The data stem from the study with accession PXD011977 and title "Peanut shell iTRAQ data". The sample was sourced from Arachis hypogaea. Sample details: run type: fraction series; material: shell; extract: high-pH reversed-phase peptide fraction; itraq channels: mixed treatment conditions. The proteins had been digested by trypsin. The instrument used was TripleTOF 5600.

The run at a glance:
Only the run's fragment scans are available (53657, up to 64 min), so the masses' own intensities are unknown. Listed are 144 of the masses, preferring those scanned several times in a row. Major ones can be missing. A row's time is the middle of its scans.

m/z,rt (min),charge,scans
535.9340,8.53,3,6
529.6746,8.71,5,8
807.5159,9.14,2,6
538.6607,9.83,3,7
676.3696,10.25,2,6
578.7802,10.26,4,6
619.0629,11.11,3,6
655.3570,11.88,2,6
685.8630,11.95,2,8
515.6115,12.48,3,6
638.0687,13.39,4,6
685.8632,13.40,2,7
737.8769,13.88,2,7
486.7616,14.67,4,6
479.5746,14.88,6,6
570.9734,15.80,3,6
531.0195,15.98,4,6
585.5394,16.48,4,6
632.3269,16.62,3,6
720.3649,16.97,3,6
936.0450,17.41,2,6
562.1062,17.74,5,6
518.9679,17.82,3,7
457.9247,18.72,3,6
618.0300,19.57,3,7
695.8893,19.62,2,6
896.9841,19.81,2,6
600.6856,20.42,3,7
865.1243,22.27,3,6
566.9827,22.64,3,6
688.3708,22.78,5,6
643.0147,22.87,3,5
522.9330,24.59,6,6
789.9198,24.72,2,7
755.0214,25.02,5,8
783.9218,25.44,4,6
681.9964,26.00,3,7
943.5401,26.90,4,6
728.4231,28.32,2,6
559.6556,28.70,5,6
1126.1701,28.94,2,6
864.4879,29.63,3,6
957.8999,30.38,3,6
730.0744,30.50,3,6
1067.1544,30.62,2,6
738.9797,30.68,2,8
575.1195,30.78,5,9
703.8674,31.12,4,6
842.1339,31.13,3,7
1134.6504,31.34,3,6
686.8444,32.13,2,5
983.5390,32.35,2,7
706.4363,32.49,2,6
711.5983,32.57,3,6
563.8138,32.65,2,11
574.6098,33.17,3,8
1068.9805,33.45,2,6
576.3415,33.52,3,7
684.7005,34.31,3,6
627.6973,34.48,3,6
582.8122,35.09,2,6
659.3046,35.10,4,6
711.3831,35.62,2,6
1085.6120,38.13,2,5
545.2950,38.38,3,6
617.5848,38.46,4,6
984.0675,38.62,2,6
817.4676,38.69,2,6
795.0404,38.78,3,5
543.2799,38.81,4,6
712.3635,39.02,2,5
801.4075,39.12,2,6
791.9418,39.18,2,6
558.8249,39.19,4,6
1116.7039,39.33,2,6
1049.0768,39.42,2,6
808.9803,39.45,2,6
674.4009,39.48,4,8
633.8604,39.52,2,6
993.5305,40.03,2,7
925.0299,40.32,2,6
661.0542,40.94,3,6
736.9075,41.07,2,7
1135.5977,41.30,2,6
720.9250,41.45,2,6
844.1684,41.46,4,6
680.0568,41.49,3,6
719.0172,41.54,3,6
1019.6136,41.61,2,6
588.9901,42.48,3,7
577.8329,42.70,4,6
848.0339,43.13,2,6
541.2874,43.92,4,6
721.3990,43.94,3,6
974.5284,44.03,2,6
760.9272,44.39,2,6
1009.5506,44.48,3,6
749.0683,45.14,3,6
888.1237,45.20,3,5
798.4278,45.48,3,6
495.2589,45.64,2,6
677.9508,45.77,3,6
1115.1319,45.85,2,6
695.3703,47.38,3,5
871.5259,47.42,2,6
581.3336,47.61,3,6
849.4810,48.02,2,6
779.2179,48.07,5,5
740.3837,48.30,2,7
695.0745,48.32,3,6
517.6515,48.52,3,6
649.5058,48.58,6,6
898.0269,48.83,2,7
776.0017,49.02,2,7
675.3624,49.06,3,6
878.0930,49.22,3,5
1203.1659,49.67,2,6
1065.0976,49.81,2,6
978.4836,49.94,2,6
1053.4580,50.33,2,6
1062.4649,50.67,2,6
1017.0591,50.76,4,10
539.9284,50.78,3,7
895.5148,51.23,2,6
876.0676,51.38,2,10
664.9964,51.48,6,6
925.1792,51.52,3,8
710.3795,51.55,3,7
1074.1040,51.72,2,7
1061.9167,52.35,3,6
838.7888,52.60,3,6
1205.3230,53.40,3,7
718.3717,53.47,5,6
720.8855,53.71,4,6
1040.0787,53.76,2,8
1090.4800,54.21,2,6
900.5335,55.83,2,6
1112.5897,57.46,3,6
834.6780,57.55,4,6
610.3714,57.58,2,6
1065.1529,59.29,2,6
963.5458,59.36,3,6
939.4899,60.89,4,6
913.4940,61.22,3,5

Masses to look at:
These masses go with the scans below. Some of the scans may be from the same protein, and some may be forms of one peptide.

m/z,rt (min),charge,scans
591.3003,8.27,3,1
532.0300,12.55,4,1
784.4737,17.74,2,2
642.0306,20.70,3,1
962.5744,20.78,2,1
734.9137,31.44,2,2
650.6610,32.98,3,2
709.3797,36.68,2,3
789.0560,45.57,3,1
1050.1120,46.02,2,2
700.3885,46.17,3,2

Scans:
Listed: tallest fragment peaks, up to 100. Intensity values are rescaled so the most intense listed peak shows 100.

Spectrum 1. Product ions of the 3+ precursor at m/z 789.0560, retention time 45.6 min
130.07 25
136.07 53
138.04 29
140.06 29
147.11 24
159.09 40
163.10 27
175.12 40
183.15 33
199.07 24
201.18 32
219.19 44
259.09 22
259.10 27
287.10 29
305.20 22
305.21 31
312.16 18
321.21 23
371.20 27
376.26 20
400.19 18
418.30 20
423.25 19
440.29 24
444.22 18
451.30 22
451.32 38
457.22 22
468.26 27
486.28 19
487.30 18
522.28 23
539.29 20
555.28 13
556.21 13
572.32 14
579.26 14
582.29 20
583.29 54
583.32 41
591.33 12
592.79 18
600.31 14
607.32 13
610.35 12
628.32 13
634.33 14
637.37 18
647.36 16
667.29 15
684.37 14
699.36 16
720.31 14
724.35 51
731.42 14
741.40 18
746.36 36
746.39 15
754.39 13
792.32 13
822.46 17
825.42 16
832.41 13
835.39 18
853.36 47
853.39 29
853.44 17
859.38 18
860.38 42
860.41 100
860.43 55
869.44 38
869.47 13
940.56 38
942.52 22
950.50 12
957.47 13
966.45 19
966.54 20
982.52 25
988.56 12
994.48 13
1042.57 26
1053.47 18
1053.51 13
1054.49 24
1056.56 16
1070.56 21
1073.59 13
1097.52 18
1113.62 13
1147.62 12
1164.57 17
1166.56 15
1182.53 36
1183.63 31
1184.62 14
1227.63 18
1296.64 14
Annotation: Imm-Y at 136.07, y1 at 175.12, intact tag at 305.21, a1 at 440.29, b2 at 583.29, y7 at 724.35, b3 at 746.36, y8-H2O at 835.39, y8 at 853.39, b4 at 860.41, b5 at 957.47, y9 at 966.45, y10 at 1053.51, b6 at 1070.56, y11 at 1182.53, b7 at 1183.63
Candidate peptides:
1. (itraq8)-YDYNPLLESLEGNTGYGR, 99%
Protein: Alpha-1,4 glucan phosphorylase (Ahy_B01g051884, A0A445AN05)

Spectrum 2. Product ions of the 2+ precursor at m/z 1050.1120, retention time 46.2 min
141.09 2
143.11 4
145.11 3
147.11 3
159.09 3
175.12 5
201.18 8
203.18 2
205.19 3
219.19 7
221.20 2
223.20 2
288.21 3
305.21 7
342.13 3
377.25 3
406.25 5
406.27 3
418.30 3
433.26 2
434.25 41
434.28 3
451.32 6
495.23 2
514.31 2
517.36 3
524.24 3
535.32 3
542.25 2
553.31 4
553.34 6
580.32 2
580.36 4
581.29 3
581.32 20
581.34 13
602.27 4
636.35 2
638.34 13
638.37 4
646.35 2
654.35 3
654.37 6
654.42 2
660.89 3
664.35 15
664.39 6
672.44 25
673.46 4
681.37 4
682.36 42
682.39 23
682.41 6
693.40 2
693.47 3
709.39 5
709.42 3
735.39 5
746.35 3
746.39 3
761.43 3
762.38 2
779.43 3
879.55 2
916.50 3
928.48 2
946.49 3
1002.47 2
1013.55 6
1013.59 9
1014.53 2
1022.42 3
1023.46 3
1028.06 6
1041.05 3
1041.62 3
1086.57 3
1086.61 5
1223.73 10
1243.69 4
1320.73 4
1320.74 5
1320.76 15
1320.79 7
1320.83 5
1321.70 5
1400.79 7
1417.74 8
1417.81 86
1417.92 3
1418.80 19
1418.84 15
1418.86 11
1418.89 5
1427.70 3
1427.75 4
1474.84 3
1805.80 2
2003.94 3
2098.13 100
Annotation: y1 at 175.12, y2 at 288.21, intact tag at 305.21, b1 at 434.25, int(PEDLS) at 542.25, b2 at 581.32, a3 at 654.37, y6-H2O at 654.42, y12++ at 660.89, b3-H2O at 664.35, y6 at 672.44, b3 at 682.36, b4 at 779.43, y8 at 916.50, y9 at 1013.55, b7 at 1086.61, y12 at 1320.76, y13-NH3 at 1400.79, y13 at 1417.81, b10 at 1427.75
Candidate peptides:
1. (itraq8)-EFTPPPIPEDLSIAIR, 99%
Protein: ATP citrate synthase (Ahy_B01g055527, A0A445AWL1)

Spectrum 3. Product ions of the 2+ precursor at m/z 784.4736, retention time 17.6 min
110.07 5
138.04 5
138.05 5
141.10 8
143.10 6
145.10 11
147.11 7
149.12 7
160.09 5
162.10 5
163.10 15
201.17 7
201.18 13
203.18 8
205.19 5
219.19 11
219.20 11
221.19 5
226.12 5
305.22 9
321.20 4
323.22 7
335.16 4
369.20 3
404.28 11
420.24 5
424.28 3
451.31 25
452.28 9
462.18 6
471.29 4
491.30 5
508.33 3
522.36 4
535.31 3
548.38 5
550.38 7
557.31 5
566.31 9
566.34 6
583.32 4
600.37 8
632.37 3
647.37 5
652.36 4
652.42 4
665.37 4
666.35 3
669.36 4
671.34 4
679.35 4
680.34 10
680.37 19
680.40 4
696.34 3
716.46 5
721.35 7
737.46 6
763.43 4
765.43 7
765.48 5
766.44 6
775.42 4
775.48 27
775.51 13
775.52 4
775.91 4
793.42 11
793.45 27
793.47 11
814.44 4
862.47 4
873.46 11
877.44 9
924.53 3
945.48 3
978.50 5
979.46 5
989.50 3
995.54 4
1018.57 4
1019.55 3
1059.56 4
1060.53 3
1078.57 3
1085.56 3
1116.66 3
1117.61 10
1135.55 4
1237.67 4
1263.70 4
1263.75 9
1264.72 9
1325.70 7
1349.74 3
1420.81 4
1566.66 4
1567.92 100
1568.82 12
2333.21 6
Annotation: a1 at 424.28, y1 at 451.31, b1 at 452.28, y2 at 550.38, b2 at 566.31, a3 at 652.36, b3 at 680.37, p-H2O++ at 775.48, y4 at 775.51, b4 at 793.45, b5-NH3 at 873.46, b6 at 1018.57, y7 at 1116.66
Candidate peptides:
1. (itraq8)-FNNIPQVK(itraq8), 95%
Protein: ATP citrate synthase (Ahy_B01g055527, A0A445AWL1)

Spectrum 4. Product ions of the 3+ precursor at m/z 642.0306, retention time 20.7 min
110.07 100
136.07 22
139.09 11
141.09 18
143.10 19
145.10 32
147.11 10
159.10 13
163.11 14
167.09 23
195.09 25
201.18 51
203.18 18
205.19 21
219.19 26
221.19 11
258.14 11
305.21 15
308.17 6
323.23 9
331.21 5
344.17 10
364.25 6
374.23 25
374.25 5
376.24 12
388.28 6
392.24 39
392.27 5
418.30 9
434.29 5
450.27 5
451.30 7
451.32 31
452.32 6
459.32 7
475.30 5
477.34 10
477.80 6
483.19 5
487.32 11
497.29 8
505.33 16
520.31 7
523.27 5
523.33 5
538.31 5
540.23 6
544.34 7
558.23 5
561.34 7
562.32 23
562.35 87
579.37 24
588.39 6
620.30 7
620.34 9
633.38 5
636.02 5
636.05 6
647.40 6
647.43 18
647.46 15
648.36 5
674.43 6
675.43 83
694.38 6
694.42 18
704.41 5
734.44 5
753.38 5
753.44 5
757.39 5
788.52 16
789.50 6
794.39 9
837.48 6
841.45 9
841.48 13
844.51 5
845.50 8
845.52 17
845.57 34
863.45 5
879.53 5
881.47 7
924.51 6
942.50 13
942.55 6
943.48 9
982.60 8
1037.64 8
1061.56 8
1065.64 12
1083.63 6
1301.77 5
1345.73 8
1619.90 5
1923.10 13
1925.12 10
Annotation: Imm-H at 110.07, intact tag at 305.21, int(IGH) at 308.17, a1 at 364.25, b1 at 392.24, y1-NH3 at 434.29, y1 at 451.32, a2 at 477.34, b2-H2O at 487.32, b2 at 505.33, b3-H2O at 544.34, b3 at 562.35, y2 at 579.37, p-H2O+++ at 636.05, b4 at 675.43, b5 at 788.52, y4 at 841.48, b6 at 845.52, y5-H2O at 924.51, y5 at 942.50, b7 at 982.60, y6-H2O at 1061.56, b8-H2O at 1065.64, b8 at 1083.63, b10 at 1345.73
Candidate peptides:
1. (itraq8)-SIGLIGHTFDQK(itraq8), 99%
Protein: ATP citrate synthase (Ahy_B01g055527, A0A445AWL1)

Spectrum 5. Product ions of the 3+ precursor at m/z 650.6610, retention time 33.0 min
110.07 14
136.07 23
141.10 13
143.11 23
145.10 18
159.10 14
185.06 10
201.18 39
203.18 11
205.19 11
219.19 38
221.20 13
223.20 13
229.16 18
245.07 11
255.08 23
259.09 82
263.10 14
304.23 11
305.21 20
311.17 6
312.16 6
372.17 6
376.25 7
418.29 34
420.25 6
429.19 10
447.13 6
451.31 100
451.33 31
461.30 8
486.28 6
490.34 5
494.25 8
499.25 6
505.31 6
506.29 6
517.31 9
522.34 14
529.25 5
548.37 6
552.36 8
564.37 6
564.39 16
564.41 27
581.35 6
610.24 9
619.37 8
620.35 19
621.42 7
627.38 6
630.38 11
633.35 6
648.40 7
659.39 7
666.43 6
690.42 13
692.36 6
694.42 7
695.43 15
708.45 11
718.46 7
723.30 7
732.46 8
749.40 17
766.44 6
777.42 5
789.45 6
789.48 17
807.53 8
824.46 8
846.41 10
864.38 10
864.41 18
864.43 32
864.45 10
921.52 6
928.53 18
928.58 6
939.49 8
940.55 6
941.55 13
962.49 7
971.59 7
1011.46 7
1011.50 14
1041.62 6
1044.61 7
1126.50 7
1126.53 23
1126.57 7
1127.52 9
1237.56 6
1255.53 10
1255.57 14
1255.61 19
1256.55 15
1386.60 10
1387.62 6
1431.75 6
Annotation: intact tag at 305.21, b1 at 418.29, y2 at 564.39, b3 at 620.35, y3 at 695.43, b4 at 749.40, b5-H2O at 846.41, b5 at 864.43, y5 at 939.49, b6 at 1011.50, b7 at 1126.53, b8-H2O at 1237.56, b8 at 1255.57, b9 at 1386.60
Candidate peptides:
1. (itraq8)-LSDEDFDEMLK(itraq8), 99%
Protein: GPI transamidase component PIG-S (Ahy_B04g072356, A0A444ZMW5)

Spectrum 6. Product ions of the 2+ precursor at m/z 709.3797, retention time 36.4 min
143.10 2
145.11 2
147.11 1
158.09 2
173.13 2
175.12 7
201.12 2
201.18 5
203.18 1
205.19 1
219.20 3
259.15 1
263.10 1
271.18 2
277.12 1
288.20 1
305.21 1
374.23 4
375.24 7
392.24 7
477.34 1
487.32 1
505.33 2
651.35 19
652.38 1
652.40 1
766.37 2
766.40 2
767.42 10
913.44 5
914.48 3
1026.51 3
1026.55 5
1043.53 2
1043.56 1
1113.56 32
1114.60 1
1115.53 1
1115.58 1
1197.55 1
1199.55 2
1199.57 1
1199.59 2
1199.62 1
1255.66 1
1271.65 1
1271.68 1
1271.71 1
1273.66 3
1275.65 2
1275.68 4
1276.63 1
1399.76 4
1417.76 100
Annotation: y1-NH3 at 158.09, y1 at 175.12, y2-NH3 at 271.18, y2 at 288.20, intact tag at 305.21, y3 at 375.24, b1 at 392.24, a2 at 477.34, b2-H2O at 487.32, b2 at 505.33, y5 at 651.35, b3 at 652.40, y6 at 766.37, b4 at 767.42, y7 at 913.44, b5 at 914.48, y8 at 1026.51, b6 at 1043.53, p at 1417.76
Candidate peptides:
1. (itraq8)-SIFDFESIR, 99%
Protein: phosphoglucomutase (alpha-D-glucose-1,6-bisphosphate-dependent) (Ahy_A05g022320, A0A444Z2W0)

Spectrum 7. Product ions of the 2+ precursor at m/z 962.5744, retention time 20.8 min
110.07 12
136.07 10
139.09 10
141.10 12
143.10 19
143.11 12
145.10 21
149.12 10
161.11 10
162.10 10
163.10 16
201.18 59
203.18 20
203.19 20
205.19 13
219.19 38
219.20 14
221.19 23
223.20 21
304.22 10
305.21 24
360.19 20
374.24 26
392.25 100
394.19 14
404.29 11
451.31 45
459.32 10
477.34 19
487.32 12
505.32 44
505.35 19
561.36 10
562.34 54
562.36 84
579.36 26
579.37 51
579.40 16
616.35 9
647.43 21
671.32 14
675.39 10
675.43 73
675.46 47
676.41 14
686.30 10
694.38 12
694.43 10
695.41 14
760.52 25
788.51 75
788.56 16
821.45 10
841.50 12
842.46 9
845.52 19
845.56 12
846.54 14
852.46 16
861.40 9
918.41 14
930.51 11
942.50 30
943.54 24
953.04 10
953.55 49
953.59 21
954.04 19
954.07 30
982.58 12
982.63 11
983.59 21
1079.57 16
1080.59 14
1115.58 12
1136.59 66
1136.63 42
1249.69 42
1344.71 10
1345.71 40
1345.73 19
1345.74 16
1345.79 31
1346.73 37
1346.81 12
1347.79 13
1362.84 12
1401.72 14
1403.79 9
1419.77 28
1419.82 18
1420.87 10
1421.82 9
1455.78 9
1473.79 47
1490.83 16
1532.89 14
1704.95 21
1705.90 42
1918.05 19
Same neutral mass as scan 4, at another charge and at about the same time. The peaks in common include that scan's b3, b4, b5, b6, b10, y1, y2 and y5.
Annotation: Imm-H at 110.07, intact tag at 305.21, b1 at 392.25, y1 at 451.31, a2 at 477.34, b2-H2O at 487.32, b2 at 505.32, y2-H2O at 561.36, b3 at 562.34, y2 at 579.37, y8-H2O++ at 616.35, a4 at 647.43, b4 at 675.43, b5 at 788.51, b6 at 845.52, y5 at 942.50, p-H2O++ at 953.55, p-NH3++ at 954.04, b7 at 982.58, y6 at 1079.57, y7 at 1136.59, y8 at 1249.69, b10 at 1345.74, y10 at 1419.77, b11-H2O at 1455.78, b11 at 1473.79, y11 at 1532.89
Candidate peptides:
1. (itraq8)-SIGLIGHTFDQK(itraq8), 99%
Protein: ATP citrate synthase (Ahy_B01g055527, A0A445AWL1)

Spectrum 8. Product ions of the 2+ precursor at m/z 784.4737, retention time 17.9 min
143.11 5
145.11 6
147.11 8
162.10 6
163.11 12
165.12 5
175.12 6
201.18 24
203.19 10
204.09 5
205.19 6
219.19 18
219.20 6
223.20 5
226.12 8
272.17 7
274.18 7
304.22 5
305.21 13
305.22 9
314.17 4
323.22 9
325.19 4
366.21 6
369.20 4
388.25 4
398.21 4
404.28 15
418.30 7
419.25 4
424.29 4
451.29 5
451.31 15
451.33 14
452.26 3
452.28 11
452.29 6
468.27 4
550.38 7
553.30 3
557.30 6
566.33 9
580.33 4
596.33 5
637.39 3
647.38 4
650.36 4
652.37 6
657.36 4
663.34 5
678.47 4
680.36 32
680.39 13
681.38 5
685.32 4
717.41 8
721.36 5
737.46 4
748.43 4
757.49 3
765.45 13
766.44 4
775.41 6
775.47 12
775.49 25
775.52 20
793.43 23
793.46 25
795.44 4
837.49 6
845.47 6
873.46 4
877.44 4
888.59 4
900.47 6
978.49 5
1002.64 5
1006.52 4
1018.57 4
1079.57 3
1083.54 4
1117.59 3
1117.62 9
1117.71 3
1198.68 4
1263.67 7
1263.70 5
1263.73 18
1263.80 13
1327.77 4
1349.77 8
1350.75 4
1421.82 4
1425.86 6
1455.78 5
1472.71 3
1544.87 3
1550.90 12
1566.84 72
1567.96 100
The same precursor as scan 3 and at about the same time. Recurring here: scan 3's b1, b3, b4, b6, y1 and y2.
Annotation: y4++ at 388.25, a1 at 424.29, y1 at 451.31, b1 at 452.28, y2 at 550.38, b2 at 566.33, a3 at 652.37, b3-NH3 at 663.34, b3 at 680.36, y4-H2O at 757.49, p-H2O++ at 775.47, y4 at 775.49, b4 at 793.46, b5-NH3 at 873.46, y5 at 888.59, y6 at 1002.64, b6 at 1018.57, b7 at 1117.62
Candidate peptides:
1. (itraq8)-FNNIPQVK(itraq8), 99%
Protein: ATP citrate synthase (Ahy_B01g055527, A0A445AWL1)

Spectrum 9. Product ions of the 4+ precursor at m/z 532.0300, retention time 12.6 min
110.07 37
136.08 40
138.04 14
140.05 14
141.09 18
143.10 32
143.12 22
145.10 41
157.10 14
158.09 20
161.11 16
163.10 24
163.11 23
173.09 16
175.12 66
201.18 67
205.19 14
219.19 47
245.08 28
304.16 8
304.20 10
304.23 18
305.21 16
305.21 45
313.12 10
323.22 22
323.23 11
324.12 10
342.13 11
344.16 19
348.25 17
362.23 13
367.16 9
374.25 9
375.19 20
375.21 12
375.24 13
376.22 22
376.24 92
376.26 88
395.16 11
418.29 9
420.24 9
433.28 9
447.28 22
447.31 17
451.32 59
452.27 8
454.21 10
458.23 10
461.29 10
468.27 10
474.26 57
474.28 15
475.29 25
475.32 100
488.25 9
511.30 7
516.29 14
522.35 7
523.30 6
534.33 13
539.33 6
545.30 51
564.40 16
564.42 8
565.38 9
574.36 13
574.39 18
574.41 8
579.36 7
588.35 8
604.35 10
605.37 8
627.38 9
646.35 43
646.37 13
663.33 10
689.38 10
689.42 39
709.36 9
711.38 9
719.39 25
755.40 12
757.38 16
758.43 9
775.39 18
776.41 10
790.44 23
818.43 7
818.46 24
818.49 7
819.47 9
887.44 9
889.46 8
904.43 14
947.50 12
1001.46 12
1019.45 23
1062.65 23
Annotation: none made
Candidate peptides: unassigned

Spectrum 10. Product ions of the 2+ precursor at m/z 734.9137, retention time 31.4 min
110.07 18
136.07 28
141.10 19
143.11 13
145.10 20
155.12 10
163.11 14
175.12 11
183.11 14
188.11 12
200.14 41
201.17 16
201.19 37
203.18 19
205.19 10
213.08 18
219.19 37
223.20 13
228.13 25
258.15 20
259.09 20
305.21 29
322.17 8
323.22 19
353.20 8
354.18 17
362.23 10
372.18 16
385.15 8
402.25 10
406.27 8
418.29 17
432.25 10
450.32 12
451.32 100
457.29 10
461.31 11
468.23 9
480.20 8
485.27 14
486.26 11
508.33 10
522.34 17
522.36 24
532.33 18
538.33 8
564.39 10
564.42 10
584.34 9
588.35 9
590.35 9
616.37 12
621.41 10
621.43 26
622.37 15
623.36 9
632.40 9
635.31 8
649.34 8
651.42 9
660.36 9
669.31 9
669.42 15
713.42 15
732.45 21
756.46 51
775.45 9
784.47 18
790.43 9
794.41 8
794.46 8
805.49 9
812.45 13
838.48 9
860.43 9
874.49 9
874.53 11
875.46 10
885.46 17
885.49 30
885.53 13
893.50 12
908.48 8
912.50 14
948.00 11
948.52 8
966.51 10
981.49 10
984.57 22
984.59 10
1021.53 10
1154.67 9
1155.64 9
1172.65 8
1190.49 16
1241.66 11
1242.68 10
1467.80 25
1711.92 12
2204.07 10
Annotation: a2 at 200.14, b2 at 228.13, int(ISG) at 258.15, intact tag at 305.21, b4-H2O at 354.18, b4 at 372.18, y1 at 451.32, b5 at 485.27, y2 at 522.36, b6 at 584.34, y3 at 669.42, y4 at 756.46, y5 at 885.49, y6 at 984.57, y8 at 1154.67
Candidate peptides:
1. NISGLVESFAK(itraq8), 99%
Protein: Sucrose synthase (Ahy_B06g080596, A0A444YIE4)

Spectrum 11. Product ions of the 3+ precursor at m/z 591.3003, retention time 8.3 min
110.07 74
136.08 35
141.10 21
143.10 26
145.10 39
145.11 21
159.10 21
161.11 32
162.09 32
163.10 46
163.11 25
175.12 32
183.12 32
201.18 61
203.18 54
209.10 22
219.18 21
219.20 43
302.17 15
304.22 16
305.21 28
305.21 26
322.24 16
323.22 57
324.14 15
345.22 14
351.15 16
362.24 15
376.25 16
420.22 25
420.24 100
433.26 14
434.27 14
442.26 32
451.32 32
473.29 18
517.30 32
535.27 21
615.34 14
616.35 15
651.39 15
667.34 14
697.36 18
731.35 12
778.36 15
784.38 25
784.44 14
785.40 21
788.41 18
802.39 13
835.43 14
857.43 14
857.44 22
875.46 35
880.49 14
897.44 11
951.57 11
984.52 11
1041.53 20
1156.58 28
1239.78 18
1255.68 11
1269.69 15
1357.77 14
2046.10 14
Annotation: Imm-H at 110.07, y1 at 175.12, intact tag at 305.21, y3 at 345.22, b1 at 420.24, b2 at 517.30, b3 at 616.35, y6 at 697.36, b5 at 788.41, b6-H2O at 857.43, y9 at 984.52, y10 at 1041.53, y11 at 1156.58
Candidate peptides:
1. (itraq8)-DPVDGSISSHQGIR, 99%
Protein: phosphoglucomutase (alpha-D-glucose-1,6-bisphosphate-dependent) (Ahy_A05g022320, A0A444Z2W0)

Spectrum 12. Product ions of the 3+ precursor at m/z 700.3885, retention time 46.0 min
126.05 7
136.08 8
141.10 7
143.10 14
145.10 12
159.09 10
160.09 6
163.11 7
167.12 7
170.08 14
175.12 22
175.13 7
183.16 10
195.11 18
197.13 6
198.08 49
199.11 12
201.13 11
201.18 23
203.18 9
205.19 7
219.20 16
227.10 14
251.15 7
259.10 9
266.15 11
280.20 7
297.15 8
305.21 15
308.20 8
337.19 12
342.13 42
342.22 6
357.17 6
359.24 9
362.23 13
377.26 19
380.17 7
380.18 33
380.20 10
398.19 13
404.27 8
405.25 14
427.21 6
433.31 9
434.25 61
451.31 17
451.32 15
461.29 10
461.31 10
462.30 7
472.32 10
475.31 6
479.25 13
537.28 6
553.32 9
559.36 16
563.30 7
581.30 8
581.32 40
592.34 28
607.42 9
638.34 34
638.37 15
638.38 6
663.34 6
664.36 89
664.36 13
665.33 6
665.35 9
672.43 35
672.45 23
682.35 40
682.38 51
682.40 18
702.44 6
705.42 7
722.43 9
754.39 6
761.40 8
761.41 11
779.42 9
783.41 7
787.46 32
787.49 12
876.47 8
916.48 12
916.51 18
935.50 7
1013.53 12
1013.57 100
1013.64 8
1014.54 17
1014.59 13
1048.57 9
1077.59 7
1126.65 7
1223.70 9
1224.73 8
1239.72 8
The same neutral mass as scan 2, at another charge and at about the same time. Recurring here: scan 2's b1, b2, b3, b4, y1, y6, y8 and y9.
Annotation: y1 at 175.12, intact tag at 305.21, int(PPI) at 308.20, int(PED) at 342.13, y3-NH3 at 342.22, y3 at 359.24, int(PPPI) at 405.25, b1 at 434.25, y4 at 472.32, a2 at 553.32, y5 at 559.36, b2-H2O at 563.30, b2 at 581.32, b3-H2O at 664.36, int(PIPEDL) at 665.35, y6 at 672.43, b3 at 682.38, b4-H2O at 761.41, b4 at 779.42, y7 at 787.46, b5 at 876.47, y8 at 916.51, y9 at 1013.57, y10 at 1126.65, y11 at 1223.70
Candidate peptides:
1. (itraq8)-EFTPPPIPEDLSIAIR, 99%
Protein: ATP citrate synthase (Ahy_B01g055527, A0A445AWL1)

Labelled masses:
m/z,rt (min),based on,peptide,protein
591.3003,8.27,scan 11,(itraq8)-DPVDGSISSHQGIR,"phosphoglucomutase (alpha-D-glucose-1,6-bisphosphate-dependent) (A0A444Z2W0)"
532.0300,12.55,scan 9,unlabelled,-
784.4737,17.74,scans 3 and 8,(itraq8)-FNNIPQVK(itraq8),ATP citrate synthase (A0A445AWL1)
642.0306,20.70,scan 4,(itraq8)-SIGLIGHTFDQK(itraq8),ATP citrate synthase (A0A445AWL1)
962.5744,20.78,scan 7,(itraq8)-SIGLIGHTFDQK(itraq8),ATP citrate synthase (A0A445AWL1)
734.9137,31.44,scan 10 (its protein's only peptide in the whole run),NISGLVESFAK(itraq8),Sucrose synthase (A0A444YIE4) (rests on one peptide)
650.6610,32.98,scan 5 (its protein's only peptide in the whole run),(itraq8)-LSDEDFDEMLK(itraq8),GPI transamidase component PIG-S (A0A444ZMW5) (rests on one peptide)
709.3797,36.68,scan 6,(itraq8)-SIFDFESIR,"phosphoglucomutase (alpha-D-glucose-1,6-bisphosphate-dependent) (A0A444Z2W0)"
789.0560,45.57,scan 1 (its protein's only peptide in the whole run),(itraq8)-YDYNPLLESLEGNTGYGR,"Alpha-1,4 glucan phosphorylase (A0A445AN05) (rests on one peptide)"
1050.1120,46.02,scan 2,(itraq8)-EFTPPPIPEDLSIAIR,ATP citrate synthase (A0A445AWL1)
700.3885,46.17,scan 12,(itraq8)-EFTPPPIPEDLSIAIR,ATP citrate synthase (A0A445AWL1)

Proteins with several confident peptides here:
- Scans 2, 3, 4, 7, 8 and 12: 3 peptides of ATP citrate synthase (Ahy_B01g055527, A0A445AWL1). These scans cover residues 244-251, 355-370 and 606-617 of its 635 residues.
- Scans 6 and 11: 2 peptides of phosphoglucomutase (alpha-D-glucose-1,6-bisphosphate-dependent) (Ahy_A05g022320, A0A444Z2W0). These scans cover residues 207-215 and 498-511 of its 582 residues.